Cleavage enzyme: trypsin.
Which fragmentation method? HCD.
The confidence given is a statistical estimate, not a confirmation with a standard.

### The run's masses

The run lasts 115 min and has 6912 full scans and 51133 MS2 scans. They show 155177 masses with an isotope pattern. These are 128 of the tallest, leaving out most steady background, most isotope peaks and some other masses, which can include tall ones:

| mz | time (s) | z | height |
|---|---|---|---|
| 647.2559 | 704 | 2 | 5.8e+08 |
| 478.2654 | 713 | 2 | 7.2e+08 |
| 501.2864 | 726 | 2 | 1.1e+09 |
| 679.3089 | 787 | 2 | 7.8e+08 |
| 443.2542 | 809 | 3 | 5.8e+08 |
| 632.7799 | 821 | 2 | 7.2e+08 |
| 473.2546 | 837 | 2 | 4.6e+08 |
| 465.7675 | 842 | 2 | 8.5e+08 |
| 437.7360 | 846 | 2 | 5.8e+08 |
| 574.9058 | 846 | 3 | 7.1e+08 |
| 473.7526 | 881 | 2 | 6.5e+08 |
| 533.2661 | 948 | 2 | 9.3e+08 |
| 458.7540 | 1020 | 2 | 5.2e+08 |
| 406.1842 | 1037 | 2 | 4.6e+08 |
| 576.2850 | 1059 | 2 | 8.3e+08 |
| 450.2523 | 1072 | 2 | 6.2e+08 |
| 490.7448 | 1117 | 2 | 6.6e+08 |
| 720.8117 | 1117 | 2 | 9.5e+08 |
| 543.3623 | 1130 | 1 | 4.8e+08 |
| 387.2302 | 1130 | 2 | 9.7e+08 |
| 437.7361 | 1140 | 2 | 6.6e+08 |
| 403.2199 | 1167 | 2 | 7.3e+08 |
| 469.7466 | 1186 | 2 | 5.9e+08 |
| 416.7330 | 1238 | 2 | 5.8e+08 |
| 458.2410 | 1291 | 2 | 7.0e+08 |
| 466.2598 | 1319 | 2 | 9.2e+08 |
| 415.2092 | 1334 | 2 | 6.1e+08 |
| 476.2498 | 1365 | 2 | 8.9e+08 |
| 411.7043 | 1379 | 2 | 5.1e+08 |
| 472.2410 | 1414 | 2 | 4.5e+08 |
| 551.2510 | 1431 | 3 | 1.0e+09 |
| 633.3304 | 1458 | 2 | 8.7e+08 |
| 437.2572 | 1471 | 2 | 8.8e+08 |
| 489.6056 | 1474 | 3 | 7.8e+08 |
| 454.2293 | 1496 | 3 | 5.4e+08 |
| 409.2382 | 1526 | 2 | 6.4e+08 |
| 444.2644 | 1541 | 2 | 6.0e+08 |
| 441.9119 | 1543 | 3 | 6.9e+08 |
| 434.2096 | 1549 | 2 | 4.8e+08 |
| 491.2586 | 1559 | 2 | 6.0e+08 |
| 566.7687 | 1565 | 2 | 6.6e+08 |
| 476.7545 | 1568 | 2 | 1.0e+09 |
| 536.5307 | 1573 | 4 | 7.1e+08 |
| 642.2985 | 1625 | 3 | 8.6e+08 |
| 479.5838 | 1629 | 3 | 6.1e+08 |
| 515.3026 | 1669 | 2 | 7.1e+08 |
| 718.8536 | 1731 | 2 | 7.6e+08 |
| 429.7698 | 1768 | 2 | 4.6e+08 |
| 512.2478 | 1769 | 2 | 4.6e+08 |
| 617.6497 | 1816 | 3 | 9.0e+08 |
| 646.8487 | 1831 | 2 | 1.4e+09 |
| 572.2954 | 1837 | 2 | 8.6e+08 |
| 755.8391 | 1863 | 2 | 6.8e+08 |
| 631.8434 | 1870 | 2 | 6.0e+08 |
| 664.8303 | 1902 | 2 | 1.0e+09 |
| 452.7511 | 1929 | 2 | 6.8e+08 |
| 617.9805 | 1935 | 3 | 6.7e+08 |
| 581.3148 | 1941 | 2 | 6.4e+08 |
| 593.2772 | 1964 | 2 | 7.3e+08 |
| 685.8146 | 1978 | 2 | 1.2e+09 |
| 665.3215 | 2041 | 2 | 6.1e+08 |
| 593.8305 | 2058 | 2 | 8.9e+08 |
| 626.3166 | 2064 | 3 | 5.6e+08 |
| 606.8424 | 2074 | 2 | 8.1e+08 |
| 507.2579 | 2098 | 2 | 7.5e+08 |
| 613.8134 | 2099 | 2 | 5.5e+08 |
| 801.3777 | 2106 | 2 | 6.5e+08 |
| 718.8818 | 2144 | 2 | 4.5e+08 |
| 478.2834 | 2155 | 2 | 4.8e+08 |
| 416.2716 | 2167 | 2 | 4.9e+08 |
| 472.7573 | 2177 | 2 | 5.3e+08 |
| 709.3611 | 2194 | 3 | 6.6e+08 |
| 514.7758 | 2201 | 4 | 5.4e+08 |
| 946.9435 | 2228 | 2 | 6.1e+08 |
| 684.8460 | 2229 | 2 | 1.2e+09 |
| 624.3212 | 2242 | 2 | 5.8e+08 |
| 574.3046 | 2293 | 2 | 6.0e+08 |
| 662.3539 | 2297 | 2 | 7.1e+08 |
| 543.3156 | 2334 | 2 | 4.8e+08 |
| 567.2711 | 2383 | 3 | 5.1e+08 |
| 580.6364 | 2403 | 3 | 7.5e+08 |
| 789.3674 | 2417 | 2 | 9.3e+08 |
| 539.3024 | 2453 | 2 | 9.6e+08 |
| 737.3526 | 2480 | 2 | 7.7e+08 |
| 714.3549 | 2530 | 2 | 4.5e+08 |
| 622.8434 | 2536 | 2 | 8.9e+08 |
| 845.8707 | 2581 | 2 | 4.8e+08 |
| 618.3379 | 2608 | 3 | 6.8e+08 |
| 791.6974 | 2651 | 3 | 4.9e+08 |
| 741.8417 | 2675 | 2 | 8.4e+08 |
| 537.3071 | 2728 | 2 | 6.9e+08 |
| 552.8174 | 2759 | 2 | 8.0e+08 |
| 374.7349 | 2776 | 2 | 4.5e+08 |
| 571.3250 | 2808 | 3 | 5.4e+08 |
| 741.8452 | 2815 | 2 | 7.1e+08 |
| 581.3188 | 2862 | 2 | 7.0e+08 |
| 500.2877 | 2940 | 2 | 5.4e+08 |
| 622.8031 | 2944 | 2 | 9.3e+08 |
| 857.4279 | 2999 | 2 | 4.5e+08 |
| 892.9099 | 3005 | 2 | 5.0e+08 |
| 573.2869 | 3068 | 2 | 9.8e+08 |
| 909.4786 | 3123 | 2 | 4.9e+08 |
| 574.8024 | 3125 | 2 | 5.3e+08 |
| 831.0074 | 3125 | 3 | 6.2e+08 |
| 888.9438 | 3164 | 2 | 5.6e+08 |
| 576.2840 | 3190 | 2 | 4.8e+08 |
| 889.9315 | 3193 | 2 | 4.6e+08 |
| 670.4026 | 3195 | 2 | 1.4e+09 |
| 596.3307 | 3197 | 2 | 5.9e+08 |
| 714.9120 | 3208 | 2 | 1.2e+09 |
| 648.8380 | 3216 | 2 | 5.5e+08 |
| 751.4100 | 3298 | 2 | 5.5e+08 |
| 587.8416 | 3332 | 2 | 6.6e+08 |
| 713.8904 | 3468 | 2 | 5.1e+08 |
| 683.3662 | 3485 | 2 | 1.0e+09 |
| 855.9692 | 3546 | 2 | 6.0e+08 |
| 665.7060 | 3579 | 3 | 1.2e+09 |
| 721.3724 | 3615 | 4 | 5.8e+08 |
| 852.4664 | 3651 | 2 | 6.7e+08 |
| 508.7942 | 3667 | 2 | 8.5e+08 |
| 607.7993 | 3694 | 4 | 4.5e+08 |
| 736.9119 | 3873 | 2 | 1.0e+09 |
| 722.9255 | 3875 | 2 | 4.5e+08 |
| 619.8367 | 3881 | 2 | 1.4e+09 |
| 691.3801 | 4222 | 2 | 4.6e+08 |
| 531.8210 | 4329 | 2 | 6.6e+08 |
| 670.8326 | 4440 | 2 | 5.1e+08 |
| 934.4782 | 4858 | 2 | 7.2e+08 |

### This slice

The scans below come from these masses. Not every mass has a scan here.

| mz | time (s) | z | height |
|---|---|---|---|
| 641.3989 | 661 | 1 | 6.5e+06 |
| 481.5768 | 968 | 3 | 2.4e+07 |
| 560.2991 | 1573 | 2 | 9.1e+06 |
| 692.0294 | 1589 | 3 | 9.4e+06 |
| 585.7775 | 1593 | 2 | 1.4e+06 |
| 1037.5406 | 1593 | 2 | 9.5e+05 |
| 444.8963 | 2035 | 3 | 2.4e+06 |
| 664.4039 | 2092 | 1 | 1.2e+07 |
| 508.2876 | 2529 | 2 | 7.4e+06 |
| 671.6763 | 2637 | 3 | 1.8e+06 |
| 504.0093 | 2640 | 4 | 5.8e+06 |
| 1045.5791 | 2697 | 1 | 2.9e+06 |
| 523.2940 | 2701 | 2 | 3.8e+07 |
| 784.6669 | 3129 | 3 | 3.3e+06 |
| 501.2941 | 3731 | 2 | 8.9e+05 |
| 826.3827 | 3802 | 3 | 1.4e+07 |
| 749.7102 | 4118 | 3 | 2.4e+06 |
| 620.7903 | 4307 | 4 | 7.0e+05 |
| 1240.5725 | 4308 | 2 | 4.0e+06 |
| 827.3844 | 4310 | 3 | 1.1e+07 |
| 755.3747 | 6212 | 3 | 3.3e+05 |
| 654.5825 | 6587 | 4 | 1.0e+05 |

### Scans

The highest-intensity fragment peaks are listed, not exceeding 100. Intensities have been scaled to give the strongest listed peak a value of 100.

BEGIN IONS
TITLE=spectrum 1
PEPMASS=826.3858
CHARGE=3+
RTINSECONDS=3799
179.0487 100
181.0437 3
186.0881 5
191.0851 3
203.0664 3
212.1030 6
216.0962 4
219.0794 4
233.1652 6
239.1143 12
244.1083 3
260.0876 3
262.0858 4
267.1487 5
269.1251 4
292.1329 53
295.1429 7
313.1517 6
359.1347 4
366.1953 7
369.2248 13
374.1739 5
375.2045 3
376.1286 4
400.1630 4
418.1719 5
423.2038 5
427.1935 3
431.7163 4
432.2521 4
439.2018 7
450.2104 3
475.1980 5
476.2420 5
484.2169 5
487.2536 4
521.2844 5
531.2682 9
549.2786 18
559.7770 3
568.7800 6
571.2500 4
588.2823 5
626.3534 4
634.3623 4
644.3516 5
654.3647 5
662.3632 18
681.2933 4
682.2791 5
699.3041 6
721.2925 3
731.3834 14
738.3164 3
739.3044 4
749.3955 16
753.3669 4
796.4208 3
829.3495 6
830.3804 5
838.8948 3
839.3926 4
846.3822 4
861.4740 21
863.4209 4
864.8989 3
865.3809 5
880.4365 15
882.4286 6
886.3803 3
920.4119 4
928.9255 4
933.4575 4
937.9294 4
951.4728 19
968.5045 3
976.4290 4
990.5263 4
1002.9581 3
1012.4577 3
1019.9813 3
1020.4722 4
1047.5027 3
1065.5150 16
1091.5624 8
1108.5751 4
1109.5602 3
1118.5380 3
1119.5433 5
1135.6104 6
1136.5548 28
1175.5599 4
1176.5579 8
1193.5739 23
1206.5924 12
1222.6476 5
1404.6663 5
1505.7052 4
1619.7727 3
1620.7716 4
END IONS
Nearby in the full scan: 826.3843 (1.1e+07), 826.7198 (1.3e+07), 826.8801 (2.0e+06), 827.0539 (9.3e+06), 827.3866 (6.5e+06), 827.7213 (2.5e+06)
Rank 1: no peptide assigned
Some peaks fit a peptide that may have been co-isolated: TC(cam)NVLVALEQQSPEIAAGVHVDK [z=3] - b2 262.0858, b3 376.1286, b4 475.1980, b5 588.2823, y11 1135.6104, y12 1222.6476

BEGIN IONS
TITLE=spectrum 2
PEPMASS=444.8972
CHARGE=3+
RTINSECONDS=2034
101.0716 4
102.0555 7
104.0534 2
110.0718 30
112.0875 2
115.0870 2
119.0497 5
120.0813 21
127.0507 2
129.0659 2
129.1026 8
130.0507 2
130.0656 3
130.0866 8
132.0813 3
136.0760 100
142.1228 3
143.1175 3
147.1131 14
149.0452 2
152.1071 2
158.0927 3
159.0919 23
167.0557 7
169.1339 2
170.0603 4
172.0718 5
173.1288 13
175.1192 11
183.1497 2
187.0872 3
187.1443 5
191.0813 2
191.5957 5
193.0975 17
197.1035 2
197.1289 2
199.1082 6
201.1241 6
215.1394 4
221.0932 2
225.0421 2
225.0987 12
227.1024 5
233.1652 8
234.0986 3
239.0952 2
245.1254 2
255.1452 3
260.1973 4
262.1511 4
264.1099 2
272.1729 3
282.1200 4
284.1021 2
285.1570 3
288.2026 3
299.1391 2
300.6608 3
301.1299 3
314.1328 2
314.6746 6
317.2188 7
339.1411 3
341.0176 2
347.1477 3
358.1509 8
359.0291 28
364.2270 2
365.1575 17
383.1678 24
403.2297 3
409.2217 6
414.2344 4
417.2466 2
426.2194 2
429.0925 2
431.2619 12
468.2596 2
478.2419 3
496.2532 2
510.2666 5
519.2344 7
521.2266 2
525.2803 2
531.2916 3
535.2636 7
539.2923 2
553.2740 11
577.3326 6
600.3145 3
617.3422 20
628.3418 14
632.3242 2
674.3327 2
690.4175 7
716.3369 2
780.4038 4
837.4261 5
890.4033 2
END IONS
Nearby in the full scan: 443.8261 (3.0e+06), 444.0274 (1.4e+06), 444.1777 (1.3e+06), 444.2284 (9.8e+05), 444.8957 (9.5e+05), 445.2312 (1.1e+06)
Rank 1: HSGTLGYWNGIK [near certain]
Ions assigned: {"immonium Y": 136.0760, "immonium H": 110.0718, "b4": 383.1678, "immonium W": 159.0919, "y5": 617.3422, "b4-18": 365.1575, "int. GY-28": 193.0975, "y1": 147.1131, "b2": 225.0987, "y4": 431.2619, "b6": 553.2740, "y1-18": 129.1026, "y1-17": 130.0866, "int. WNG": 358.1509, "y3": 317.2188, "b6-18": 535.2636, "int. TL-28": 187.1443, "y7": 837.4261, "int. NG": 172.0718, "b3": 282.1200, "y4-17": 414.2344, "int. TL": 215.1394, "y6": 780.4038, "y2": 260.1973, "y5-17^2": 300.6608, "int. NGI": 285.1570, "y5-17": 600.3145, "b5-18": 478.2419, "int. WN": 301.1299, "b7": 716.3369, "a6": 525.2803, "int. TL-18": 197.1289, "a5": 468.2596, "b5": 496.2532, "int. GY": 221.0932, "a2": 197.1035, "b3-18": 264.1099}

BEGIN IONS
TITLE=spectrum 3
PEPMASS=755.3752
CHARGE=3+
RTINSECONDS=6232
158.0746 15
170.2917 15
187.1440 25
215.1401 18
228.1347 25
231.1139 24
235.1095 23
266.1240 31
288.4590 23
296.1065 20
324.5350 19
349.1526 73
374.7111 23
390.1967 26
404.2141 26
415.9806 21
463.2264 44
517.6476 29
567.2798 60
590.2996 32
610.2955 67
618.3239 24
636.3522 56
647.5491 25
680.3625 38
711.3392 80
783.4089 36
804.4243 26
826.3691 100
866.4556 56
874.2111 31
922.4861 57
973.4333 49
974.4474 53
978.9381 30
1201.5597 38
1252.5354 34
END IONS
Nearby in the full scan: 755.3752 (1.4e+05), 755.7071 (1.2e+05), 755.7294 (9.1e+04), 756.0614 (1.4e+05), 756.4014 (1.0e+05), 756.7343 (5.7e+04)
Rank 1: NSFIGAVFAGVDLFDTFSNSR [very likely]
Ions assigned: {"y7": 826.3691, "y6": 711.3392, "b3": 349.1526, "y5": 610.2955, "y8": 973.4333, "y4": 463.2264, "y10": 1201.5597, "b6": 590.2996, "int. GAV": 228.1347}

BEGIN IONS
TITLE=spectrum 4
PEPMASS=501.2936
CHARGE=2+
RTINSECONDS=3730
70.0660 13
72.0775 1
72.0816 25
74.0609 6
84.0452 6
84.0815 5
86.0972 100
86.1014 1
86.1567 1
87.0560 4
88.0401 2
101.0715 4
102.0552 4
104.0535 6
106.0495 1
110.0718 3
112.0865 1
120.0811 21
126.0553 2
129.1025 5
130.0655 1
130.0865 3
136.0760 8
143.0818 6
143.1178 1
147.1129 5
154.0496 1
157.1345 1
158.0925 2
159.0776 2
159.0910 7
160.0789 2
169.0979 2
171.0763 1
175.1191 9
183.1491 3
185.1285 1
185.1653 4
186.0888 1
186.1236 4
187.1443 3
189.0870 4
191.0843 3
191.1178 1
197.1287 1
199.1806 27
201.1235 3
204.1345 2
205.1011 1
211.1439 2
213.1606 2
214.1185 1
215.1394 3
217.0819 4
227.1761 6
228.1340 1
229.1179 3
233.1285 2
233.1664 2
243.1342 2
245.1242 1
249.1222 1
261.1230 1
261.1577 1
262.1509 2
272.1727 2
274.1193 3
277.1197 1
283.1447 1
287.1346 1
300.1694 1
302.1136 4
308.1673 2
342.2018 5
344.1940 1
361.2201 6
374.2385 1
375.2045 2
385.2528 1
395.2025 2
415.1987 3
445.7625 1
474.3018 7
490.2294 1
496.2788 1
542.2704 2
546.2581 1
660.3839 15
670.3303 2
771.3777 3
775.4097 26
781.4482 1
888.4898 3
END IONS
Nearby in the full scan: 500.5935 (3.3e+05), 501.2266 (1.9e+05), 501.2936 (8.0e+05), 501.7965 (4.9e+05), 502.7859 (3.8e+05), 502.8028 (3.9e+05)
Rank 1: LLDWLVSR [near certain]
Ions assigned: {"immonium L/I": 86.0972, "a2": 199.1806, "y6": 775.4097, "immonium V": 72.0816, "y5": 660.3839, "y1": 175.1191, "y4": 474.3018, "immonium W": 159.0910, "y3": 361.2201, "b2": 227.1761, "b3": 342.2018, "int. LV-28": 185.1653, "int. DW": 302.1136, "y7": 888.4898, "int. DW-28": 274.1193, "int. LDW": 415.1987, "int. LD-28": 201.1235, "int. LD": 229.1179, "y2": 262.1509, "y1-17": 158.0925, "immonium D": 88.0401, "int. LV": 213.1606, "y2-17": 245.1242, "int. WL": 300.1694, "y3-17": 344.1940, "immonium R-17": 112.0865}

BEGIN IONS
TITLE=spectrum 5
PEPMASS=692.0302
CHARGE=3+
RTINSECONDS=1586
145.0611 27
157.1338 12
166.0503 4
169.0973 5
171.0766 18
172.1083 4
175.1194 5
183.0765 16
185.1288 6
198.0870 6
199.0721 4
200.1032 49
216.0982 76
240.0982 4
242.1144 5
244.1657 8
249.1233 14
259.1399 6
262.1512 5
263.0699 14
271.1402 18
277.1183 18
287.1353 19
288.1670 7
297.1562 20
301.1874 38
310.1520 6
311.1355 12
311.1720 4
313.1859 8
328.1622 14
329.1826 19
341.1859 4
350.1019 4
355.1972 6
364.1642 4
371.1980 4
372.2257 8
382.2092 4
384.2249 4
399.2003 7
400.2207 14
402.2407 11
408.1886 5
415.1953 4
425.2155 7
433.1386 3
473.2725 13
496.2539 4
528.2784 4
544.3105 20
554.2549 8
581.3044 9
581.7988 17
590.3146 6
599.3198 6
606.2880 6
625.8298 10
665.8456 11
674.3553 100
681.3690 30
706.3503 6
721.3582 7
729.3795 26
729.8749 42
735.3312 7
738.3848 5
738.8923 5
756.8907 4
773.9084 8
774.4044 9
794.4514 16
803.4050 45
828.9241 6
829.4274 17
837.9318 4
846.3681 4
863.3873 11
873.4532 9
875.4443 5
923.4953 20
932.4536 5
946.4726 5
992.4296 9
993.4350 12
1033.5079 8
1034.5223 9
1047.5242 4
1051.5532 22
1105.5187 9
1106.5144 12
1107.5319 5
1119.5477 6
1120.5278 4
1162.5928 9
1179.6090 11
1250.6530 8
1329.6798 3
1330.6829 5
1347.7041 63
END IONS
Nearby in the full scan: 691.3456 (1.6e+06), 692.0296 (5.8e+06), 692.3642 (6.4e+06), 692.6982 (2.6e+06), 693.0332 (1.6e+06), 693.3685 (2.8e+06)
Rank 1: SGAIAQAQPAQQEIHAATGPK [near certain]
Ions assigned: {"y13^2": 674.3553, "b3": 216.0982, "y13": 1347.7041, "int. AQ": 200.1032, "y14-17^2": 729.8749, "y3": 301.1874, "y7": 681.3690, "b2": 145.0611, "y14-18^2": 729.3795, "y10": 1051.5532, "y6": 544.3105, "y9": 923.4953, "int. AQP": 297.1562, "b4": 329.1826, "int. AQA": 271.1402, "y11-17^2": 581.7988, "y16-17^2": 829.4274, "y8": 794.4514, "b5": 400.2207, "int. QAQ": 328.1622, "y5": 473.2725, "int. AI-28": 157.1338, "y11": 1179.6090, "y13-17^2": 665.8456, "y12^2": 625.8298, "b7-18": 581.3044, "y17^2": 873.4532, "y10-17": 1034.5223, "y15^2 iso1": 774.4044, "y11-17": 1162.5928, "int. PAQQE": 554.2549, "y2": 244.1657, "int. IAQ": 313.1859, "y15^2": 773.9084, "y12": 1250.6530, "a5": 372.2257, "int. AQAQ": 399.2003, "int. QAQP": 425.2155, "y16-18^2": 828.9241, "int. AI": 185.1288, "b3-18": 198.0870, "y11^2": 590.3146, "b7": 599.3198, "y14^2 iso1": 738.8923, "y13-17": 1330.6829, "y14^2": 738.3848, "int. PA": 169.0973, "b5-18": 382.2092, "y16^2": 837.9318, "b6": 528.2784, "int. AQ-28": 172.1083, "y7^2": 341.1859, "y4-18": 384.2249, "b4-18": 311.1720}
Likely co-fragmented peptide: M(ox)DSTEPPFSEAR [z=2] - y1 175.1194, b2 263.0699, b3 350.1019, y6 706.3503, y7 803.4050, y8 932.4536, y10 1120.5278

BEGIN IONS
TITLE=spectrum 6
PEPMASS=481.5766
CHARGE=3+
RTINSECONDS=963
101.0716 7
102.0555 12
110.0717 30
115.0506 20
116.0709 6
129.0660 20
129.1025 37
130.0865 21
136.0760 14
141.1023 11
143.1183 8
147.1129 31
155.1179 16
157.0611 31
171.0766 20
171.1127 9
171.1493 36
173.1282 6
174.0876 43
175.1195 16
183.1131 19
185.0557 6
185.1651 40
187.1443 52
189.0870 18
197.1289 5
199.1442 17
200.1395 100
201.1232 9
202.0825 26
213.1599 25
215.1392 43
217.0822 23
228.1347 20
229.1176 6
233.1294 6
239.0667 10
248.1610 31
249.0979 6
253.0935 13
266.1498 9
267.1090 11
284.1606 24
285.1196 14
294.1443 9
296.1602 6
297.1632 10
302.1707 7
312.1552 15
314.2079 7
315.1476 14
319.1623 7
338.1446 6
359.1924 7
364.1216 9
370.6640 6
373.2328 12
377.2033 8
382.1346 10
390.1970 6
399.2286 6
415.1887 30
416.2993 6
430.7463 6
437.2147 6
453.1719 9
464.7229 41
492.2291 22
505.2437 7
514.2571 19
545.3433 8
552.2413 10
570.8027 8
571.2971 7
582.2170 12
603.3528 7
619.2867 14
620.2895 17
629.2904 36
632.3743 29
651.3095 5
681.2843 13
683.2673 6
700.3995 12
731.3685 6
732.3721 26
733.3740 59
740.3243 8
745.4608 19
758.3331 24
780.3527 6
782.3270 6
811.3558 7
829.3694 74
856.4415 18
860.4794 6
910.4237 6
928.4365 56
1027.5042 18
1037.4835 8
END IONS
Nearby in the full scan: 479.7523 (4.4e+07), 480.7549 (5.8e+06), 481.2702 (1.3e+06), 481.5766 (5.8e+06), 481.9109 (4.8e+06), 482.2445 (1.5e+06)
Rank 1: NSSPEPQALTPSSK [long shot] / NFNRTVFAEDTK via the M+1 peak [long shot]
Ions assigned, assuming the first: {"a2": 174.0876, "y1-18": 129.1025, "y1": 147.1129, "b2": 202.0825, "y1-17": 130.0865, "immonium E": 102.0555, "b7": 740.3243, "b8": 811.3558, "immonium Q": 101.0716, "b2-17": 185.0557}

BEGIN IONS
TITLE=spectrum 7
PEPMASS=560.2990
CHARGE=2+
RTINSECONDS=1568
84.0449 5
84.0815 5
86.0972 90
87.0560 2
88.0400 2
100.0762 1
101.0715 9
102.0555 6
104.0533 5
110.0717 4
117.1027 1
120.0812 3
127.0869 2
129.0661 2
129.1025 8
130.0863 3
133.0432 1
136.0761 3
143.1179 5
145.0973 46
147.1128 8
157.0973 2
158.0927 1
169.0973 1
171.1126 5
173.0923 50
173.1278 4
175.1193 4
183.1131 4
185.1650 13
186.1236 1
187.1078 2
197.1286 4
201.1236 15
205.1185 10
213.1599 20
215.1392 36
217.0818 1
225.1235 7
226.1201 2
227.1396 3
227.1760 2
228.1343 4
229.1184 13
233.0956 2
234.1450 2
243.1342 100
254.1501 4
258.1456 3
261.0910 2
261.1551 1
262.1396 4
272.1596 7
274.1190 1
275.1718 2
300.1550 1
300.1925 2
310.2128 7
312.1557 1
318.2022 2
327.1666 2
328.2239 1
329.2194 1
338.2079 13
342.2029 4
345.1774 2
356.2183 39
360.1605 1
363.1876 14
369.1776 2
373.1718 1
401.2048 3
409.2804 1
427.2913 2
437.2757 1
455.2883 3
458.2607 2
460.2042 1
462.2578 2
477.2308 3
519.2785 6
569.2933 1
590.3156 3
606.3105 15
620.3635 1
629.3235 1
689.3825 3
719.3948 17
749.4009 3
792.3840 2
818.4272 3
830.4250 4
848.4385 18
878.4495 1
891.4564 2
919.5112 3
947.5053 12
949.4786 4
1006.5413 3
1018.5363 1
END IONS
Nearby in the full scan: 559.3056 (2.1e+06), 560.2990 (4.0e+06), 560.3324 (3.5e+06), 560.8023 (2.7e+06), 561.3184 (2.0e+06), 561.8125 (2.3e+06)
Rank 1: TAVELSGVTDK [near certain]
Ions assigned: {"int. EL": 243.1342, "immonium L/I": 86.0972, "b2": 173.0923, "a2": 145.0973, "int. EL-28": 215.1392, "y8": 848.4385, "y7": 719.3948, "y6": 606.3105, "y3": 363.1876, "int. VE": 229.1184, "y9": 947.5053, "y1": 147.1128, "y1-18": 129.1025, "int. EL-18": 225.1235, "b3": 272.1596, "y5": 519.2785, "immonium E": 102.0555, "immonium K-17": 84.0815, "int. AV-28": 143.1179, "immonium E-18": 84.0449, "int. AV": 171.1126, "y8-18": 830.4250, "b3-18": 254.1501, "y2": 262.1396, "int. VEL": 342.2029, "int. LSG": 258.1456, "y1-17": 130.0863, "b4": 401.2048, "y3-18": 345.1774, "y4": 462.2578, "int. GV": 157.0973, "immonium D": 88.0400, "y10": 1018.5363, "int. GVTD": 373.1718, "int. AVE": 300.1550, "int. TD": 217.0818}
Likely co-fragmented peptide: ISAVESSIVSK [z=2] - b2 201.1236, y2 234.1450, y6 620.3635, y7 749.4009, y9 919.5112, y10 1006.5413

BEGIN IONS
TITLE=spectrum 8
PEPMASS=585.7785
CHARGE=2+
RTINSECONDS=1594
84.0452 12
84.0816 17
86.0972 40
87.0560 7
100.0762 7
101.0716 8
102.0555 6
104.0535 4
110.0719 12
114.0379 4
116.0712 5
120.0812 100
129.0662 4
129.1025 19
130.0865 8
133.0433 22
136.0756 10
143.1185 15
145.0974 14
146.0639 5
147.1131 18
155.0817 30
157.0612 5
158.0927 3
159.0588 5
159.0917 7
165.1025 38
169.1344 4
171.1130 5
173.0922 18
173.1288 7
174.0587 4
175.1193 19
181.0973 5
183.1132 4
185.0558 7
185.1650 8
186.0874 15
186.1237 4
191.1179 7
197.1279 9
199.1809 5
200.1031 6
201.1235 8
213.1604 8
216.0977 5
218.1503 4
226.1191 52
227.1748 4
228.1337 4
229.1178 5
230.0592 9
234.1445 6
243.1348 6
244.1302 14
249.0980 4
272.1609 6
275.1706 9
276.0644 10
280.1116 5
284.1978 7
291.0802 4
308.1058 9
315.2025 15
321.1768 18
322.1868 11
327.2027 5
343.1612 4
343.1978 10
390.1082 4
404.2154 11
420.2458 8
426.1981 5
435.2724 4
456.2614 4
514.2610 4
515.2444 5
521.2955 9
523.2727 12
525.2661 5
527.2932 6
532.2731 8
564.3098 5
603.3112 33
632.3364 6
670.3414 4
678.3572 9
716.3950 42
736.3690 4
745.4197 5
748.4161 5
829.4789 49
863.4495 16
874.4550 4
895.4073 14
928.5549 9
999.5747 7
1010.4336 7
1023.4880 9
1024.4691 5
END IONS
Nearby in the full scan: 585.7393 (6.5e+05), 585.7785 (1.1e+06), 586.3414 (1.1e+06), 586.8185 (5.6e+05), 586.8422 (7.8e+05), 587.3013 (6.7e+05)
Rank 1: FC(cam)DNLTVSSK [near certain]
Ions assigned: {"immonium F": 120.0812, "immonium L/I": 86.0972, "immonium C(cam)": 133.0433, "y1-18": 129.1025, "y1": 147.1131, "y3": 321.1768, "immonium K-17": 84.0816, "y8": 863.4495, "b2": 308.1058, "y9": 1023.4880, "y5": 521.2955, "y1-17": 130.0865, "y4": 420.2458, "immonium N": 87.0560, "y2": 234.1445, "y7": 748.4161, "a2": 280.1116, "int. DNL": 343.1612, "int. C(cam)DN": 390.1082}
Likely co-fragmented peptide: ATAVLLAQEGAK [z=2] - b2 173.0922, y2 218.1503, b3 244.1302, y3 275.1706, b4 343.1978, y4 404.2154, y5 532.2731, y6 603.3112, y7 716.3950, y8 829.4789

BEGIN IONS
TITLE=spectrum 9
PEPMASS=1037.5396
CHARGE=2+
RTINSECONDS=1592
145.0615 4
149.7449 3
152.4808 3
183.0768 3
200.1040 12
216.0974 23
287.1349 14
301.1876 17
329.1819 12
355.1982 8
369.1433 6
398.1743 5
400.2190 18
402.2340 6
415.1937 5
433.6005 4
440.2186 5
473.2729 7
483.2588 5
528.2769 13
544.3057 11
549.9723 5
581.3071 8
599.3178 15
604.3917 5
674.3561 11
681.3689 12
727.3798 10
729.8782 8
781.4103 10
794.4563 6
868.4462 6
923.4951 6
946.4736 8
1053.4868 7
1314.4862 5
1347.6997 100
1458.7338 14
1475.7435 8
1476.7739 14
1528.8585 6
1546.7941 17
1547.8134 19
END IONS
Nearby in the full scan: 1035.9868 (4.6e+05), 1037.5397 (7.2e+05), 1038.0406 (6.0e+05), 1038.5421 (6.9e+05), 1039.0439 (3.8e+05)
The same neutral mass as scan 5, in a different charge state and at about the same time. Recurring here: scan 5's y3, y5, y6, y7, y8, y9, y13 and y13^2.
Rank 1: SGAIAQAQPAQQEIHAATGPK [near certain]
Ions assigned: {"y13": 1347.6997, "b3": 216.0974, "b5": 400.2190, "y15": 1546.7941, "y3": 301.1876, "b7": 599.3178, "y14-17": 1458.7338, "b6": 528.2769, "y7": 681.3689, "b4": 329.1819, "int. AQ": 200.1040, "y13^2": 674.3561, "y6": 544.3057, "b8": 727.3798, "y14-17^2": 729.8782, "y14": 1475.7435, "b7-18": 581.3071, "y5": 473.2729, "y9": 923.4951, "y8": 794.4563, "y4": 402.2340, "b2": 145.0615}

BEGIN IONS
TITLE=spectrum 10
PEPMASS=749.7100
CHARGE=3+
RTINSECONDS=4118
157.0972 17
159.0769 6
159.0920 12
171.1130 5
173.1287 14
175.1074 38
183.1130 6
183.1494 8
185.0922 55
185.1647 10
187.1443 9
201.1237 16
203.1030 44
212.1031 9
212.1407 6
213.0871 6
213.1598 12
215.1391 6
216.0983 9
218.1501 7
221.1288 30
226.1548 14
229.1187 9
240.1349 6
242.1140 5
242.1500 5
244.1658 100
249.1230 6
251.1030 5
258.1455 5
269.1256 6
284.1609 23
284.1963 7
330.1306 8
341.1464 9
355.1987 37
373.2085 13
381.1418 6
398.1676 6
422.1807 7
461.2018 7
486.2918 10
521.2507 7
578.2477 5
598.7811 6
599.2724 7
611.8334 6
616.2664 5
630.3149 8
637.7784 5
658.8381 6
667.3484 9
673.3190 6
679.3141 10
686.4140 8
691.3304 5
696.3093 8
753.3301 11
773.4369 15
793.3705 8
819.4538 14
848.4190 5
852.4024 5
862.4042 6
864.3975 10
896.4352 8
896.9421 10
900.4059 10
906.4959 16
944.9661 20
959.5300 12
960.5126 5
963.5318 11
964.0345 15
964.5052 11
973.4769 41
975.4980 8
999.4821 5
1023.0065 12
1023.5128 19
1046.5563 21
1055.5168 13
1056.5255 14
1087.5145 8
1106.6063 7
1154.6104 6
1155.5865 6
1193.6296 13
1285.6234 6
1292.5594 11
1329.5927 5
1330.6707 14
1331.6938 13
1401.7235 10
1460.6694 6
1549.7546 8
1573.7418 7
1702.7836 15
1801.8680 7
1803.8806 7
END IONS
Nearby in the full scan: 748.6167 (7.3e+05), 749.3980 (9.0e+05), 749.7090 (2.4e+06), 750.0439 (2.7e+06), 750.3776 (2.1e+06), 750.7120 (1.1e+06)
Rank 1: TTVGPNEFAHFSWSSIIEPK [near certain]
Ions assigned: {"y2": 244.1658, "b2-18": 185.0922, "b2": 203.1030, "y17^2": 973.4769, "a2": 175.1074, "y3-18": 355.1987, "b3-18": 284.1609, "y9": 1046.5563, "y16^2": 944.9661, "y18^2 iso1": 1023.5128, "int. VG": 157.0972, "int. TV": 201.1237, "y7": 773.4369, "int. TV-28": 173.1287, "y11": 1330.6707, "y2-18": 226.1548, "y10": 1193.6296, "y3": 373.2085, "immonium W": 159.0920, "y18^2": 1023.0065, "y8": 959.5300, "y4": 486.2918, "b9-17": 900.4059, "y15^2 iso1": 896.9421, "y12": 1401.7235, "int. PNE": 341.1464, "int. PN": 212.1031, "y6": 686.4140, "int. PNEFAH": 696.3093, "y15^2": 896.4352, "int. TV-18": 183.1130, "int. GPNE": 398.1676, "int. GPN": 269.1256, "int. TVG-18": 240.1349, "int. TVG": 258.1455}

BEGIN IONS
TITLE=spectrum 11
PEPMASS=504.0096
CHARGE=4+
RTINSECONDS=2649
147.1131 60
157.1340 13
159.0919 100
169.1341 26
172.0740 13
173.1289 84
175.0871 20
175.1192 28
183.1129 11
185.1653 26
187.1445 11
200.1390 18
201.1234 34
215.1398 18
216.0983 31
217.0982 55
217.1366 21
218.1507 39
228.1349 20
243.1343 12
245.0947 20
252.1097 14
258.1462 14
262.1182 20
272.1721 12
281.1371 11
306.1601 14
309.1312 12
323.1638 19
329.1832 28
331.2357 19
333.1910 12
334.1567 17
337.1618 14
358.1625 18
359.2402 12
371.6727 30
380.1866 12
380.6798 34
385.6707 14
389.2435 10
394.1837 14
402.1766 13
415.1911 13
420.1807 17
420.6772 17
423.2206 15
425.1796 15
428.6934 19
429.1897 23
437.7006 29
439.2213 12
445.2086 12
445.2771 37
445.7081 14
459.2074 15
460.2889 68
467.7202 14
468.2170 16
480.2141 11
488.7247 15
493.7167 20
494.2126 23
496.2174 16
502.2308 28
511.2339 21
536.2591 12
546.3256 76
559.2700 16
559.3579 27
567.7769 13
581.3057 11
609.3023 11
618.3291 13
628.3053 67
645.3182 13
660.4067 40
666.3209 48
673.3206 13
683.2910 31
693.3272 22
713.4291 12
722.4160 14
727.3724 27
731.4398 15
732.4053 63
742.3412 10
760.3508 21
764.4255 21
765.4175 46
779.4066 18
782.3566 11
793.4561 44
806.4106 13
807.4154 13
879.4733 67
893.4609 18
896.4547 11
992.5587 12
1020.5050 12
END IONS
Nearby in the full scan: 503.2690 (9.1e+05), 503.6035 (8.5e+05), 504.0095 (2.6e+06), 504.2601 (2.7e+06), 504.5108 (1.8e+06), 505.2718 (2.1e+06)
Rank 1: FNGGGHINHSIFWTNLAK [near certain]
Ions assigned: {"immonium W": 159.0919, "y5": 546.3256, "y7": 879.4733, "y6": 732.4053, "y1": 147.1131, "y2": 218.1507, "y4": 445.2771, "y2-17": 201.1234, "b10-18^2": 502.2308, "int. TNL": 329.1832, "b10^2": 511.2339, "b2-17": 245.0947, "b2": 262.1182, "y3": 331.2357, "y2-18": 200.1390, "b9-17^2": 459.2074, "int. GGH": 252.1097, "b9^2": 467.7202, "int. GGG": 172.0740, "int. WTN": 402.1766, "b11^2": 567.7769, "int. GGGH": 309.1312, "y8": 992.5587}

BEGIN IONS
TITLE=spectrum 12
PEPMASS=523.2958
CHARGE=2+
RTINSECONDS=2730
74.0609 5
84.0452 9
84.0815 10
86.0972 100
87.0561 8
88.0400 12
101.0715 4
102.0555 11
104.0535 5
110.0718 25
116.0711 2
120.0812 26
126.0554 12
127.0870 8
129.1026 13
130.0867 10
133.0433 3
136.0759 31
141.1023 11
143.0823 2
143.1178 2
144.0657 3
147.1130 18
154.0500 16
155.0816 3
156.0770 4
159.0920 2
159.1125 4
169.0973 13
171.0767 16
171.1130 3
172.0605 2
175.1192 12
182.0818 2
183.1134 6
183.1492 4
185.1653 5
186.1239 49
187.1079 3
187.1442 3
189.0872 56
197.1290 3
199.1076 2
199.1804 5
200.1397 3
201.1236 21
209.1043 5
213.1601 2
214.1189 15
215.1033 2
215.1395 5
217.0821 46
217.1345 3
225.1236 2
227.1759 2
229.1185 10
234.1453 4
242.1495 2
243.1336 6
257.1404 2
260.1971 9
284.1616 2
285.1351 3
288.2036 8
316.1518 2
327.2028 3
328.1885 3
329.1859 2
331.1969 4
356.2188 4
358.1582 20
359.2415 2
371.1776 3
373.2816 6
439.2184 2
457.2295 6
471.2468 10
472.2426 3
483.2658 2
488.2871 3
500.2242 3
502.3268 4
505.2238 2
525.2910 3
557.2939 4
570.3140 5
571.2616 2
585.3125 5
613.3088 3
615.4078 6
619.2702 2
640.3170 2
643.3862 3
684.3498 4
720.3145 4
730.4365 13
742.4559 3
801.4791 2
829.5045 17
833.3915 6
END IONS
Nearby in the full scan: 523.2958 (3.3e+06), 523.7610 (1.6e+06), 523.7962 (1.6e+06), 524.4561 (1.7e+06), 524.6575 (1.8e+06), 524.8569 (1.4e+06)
Rank 1: SEVDLELIK [near certain]
Ions assigned: {"immonium L/I": 86.0972, "a2": 189.0872, "b2": 217.0821, "y1": 147.1130, "y7": 829.5045, "y1-18": 129.1026, "y6": 730.4365, "immonium D": 88.0400, "immonium E": 102.0555, "y1-17": 130.0867, "immonium K-17": 84.0815, "int. DLEL": 471.2468, "immonium E-18": 84.0452, "y2": 260.1971, "y5": 615.4078, "y3": 373.2816, "int. EVDL": 457.2295, "y4": 502.3268, "int. LEL": 356.2188, "int. VDL": 328.1885, "b3": 316.1518}

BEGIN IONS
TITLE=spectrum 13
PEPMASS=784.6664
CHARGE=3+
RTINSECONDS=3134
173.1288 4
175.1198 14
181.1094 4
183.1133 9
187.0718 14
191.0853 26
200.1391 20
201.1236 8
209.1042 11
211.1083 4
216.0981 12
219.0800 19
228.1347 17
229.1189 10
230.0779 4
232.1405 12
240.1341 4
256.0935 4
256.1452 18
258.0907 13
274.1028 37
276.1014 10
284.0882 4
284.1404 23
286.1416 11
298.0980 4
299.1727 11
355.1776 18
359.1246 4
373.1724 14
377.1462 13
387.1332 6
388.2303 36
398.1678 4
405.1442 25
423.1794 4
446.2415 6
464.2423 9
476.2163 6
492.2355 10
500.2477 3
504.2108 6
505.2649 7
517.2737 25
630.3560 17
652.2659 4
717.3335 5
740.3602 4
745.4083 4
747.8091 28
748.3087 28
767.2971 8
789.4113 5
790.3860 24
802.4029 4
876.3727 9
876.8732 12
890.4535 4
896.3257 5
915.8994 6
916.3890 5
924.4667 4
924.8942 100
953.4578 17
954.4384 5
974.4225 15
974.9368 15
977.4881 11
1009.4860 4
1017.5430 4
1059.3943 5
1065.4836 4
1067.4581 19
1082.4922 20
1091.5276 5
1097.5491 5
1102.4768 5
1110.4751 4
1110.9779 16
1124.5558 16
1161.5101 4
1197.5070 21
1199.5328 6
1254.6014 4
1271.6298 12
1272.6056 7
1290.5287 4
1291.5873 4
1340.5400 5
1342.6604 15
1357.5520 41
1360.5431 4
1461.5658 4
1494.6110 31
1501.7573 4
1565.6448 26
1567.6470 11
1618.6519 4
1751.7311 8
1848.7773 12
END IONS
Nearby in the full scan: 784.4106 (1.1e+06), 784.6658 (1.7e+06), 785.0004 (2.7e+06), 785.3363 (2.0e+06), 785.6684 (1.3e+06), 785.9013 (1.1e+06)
Rank 1: MSGEVPWAHC(cam)DEYC(cam)LEGVGR [near certain]
Ions assigned: {"y15^2": 924.8942, "y11": 1357.5520, "int. SGE": 274.1028, "y4": 388.2303, "y12": 1494.6110, "y12^2 iso1": 748.3087, "y12^2": 747.8091, "y13": 1565.6448, "a2": 191.0853, "b4": 405.1442, "y5": 517.2737, "y7": 790.3860, "int. PW": 284.1404, "y9": 1082.4922, "y18^2": 1067.4581, "b2": 219.0800, "int. PWA": 355.1776, "int. PW-28": 256.1452, "y6": 630.3560, "y8": 953.4578, "y19^2": 1110.9779, "y16^2": 974.4225, "int. GE": 187.0718, "int. SGEV": 373.1724, "y1": 175.1198, "b3-18": 258.0907, "a4": 377.1462, "y14^2 iso1": 876.8732, "y2": 232.1405, "y15": 1848.7773, "int. GEV": 286.1416, "int. AH": 209.1042, "b3": 276.1014, "int. EV": 229.1189, "int. PWAH": 492.2355, "y14^2": 876.3727, "y14": 1751.7311, "int. PWAHC(cam)D": 767.2971, "int. EV-28": 201.1236, "a5": 476.2163, "b5": 504.2108, "b4-18": 387.1332, "y15-17^2": 916.3890, "y11-17": 1340.5400, "int. PWAHC(cam)": 652.2659, "int. SGE-18": 256.0935, "int. EV-18": 211.1083, "int. AH-28": 181.1094, "int. HC(cam)": 298.0980, "y5-17": 500.2477}

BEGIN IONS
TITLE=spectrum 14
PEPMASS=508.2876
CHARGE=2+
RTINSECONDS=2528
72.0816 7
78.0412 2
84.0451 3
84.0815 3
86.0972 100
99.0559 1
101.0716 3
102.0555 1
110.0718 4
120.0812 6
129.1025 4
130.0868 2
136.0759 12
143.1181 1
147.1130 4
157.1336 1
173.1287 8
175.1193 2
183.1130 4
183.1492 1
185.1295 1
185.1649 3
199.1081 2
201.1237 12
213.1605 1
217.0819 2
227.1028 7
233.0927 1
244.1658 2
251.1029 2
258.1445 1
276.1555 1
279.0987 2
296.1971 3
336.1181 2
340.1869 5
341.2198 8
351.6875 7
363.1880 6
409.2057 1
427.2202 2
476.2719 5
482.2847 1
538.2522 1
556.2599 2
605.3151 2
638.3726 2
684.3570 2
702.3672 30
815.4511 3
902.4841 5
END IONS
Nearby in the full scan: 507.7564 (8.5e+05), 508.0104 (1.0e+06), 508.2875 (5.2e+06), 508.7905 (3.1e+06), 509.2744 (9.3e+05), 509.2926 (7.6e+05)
Rank 1: ISIPELSEK [near certain]
Ions assigned: {"immonium L/I": 86.0972, "y6": 702.3672, "b2": 201.1237, "a2": 173.1287, "y6^2": 351.6875, "int. PE": 227.1028, "y3": 363.1880, "y4": 476.2719, "int. IPE": 340.1869, "y8": 902.4841, "y1": 147.1130, "b2-18": 183.1130, "y1-18": 129.1025, "b3-18": 296.1971, "y7": 815.4511, "immonium K-17": 84.0815, "immonium E-18": 84.0451, "y5": 605.3151, "int. PELSE": 556.2599, "int. PE-28": 199.1081, "y1-17": 130.0868, "int. SIPE": 427.2202, "int. SE": 217.0819, "y6-18": 684.3570, "immonium E": 102.0555, "y2-18": 258.1445, "y2": 276.1555}

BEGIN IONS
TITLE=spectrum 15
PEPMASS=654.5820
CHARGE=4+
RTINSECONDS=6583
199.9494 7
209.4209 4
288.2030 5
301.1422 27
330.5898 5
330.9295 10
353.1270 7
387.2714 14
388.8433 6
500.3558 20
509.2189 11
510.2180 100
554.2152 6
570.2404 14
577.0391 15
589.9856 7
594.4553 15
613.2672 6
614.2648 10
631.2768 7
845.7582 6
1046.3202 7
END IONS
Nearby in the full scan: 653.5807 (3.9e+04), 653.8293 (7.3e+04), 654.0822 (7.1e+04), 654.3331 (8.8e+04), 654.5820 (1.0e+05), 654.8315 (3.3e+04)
Rank 1: no peptide assigned

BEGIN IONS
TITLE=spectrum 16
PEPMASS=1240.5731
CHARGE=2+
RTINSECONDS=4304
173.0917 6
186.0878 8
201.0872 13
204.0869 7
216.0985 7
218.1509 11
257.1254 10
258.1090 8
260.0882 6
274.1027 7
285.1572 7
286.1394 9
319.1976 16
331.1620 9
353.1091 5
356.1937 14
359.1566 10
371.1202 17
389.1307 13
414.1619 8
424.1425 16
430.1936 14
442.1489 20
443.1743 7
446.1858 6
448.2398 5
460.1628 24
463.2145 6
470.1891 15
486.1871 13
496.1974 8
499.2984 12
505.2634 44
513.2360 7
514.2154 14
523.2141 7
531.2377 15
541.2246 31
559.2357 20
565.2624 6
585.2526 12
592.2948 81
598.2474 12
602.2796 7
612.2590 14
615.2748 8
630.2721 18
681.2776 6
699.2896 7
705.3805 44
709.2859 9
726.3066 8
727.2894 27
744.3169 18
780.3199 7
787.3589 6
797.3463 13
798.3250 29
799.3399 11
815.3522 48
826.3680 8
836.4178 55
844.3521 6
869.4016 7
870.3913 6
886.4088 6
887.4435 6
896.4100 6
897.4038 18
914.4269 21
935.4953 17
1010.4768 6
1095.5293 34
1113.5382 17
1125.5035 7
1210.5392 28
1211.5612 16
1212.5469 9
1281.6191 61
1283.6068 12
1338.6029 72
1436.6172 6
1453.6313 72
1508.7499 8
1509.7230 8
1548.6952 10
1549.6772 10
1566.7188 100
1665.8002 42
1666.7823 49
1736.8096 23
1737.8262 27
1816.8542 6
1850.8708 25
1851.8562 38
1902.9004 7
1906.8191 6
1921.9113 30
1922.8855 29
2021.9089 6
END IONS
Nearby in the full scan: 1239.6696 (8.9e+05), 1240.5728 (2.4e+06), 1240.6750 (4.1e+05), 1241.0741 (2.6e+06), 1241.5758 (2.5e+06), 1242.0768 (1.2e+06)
Rank 1: AEGSDVANAVLDGADC(cam)VMLSGETAK [near certain]
Ions assigned: {"y15": 1566.7188, "y6": 592.2948, "y13": 1338.6029, "y14": 1453.6313, "y8": 836.4178, "b9": 815.3522, "y5": 505.2634, "y7": 705.3805, "y16": 1665.8002, "y10": 1095.5293, "b6-18": 541.2246, "y19": 1921.9113, "b9-17": 798.3250, "y11": 1210.5392, "b8-17": 727.2894, "y17 iso1": 1737.8262, "y18": 1850.8708, "b5": 460.1628, "y17": 1736.8096, "b10": 914.4269, "b6": 559.2357, "b10-17": 897.4038, "b7": 630.2721, "b8": 744.3169, "y9": 935.4953, "y3": 319.1976, "a6": 531.2377, "int. VANA": 356.1937, "b7-18": 612.2590, "b2": 201.0872, "b9-18": 797.3463, "int. EGSD": 389.1307, "y2": 218.1509, "y15-18": 1548.6952, "int. ANA": 257.1254, "int. GSDV": 359.1566, "y15-17": 1549.6772, "int. DVA": 286.1394, "int. AN": 186.0878, "b3": 258.1090, "b8-18": 726.3066, "a7": 602.2796, "int. EGS": 274.1027, "b12-17": 1125.5035, "int. VAN": 285.1572, "b11-17": 1010.4768, "a2": 173.0917, "y14-17": 1436.6172, "a9": 787.3589, "b10-18": 896.4100, "int. GSD": 260.0882, "y4": 448.2398}

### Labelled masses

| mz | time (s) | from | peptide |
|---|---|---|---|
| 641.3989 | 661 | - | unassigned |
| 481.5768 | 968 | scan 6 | NSSPEPQALTPSSK (only a guess) |
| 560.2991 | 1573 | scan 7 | TAVELSGVTDK |
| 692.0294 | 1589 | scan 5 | SGAIAQAQPAQQEIHAATGPK |
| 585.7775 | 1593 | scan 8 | FC(cam)DNLTVSSK |
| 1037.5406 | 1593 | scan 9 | SGAIAQAQPAQQEIHAATGPK |
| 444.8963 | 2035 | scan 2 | HSGTLGYWNGIK |
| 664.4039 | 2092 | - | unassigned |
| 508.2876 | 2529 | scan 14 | ISIPELSEK |
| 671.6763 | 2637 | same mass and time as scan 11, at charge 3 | FNGGGHINHSIFWTNLAK |
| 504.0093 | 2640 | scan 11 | FNGGGHINHSIFWTNLAK |
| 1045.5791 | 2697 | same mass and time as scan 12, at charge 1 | SEVDLELIK |
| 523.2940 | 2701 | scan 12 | SEVDLELIK |
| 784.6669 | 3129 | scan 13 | MSGEVPWAHC(cam)DEYC(cam)LEGVGR |
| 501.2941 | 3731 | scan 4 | LLDWLVSR |
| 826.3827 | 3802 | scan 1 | unassigned |
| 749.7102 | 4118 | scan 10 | TTVGPNEFAHFSWSSIIEPK |
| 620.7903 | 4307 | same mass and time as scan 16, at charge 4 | AEGSDVANAVLDGADC(cam)VMLSGETAK |
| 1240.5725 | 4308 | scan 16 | AEGSDVANAVLDGADC(cam)VMLSGETAK |
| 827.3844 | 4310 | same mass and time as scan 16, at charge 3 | AEGSDVANAVLDGADC(cam)VMLSGETAK |
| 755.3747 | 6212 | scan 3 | NSFIGAVFAGVDLFDTFSNSR |
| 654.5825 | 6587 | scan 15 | unassigned |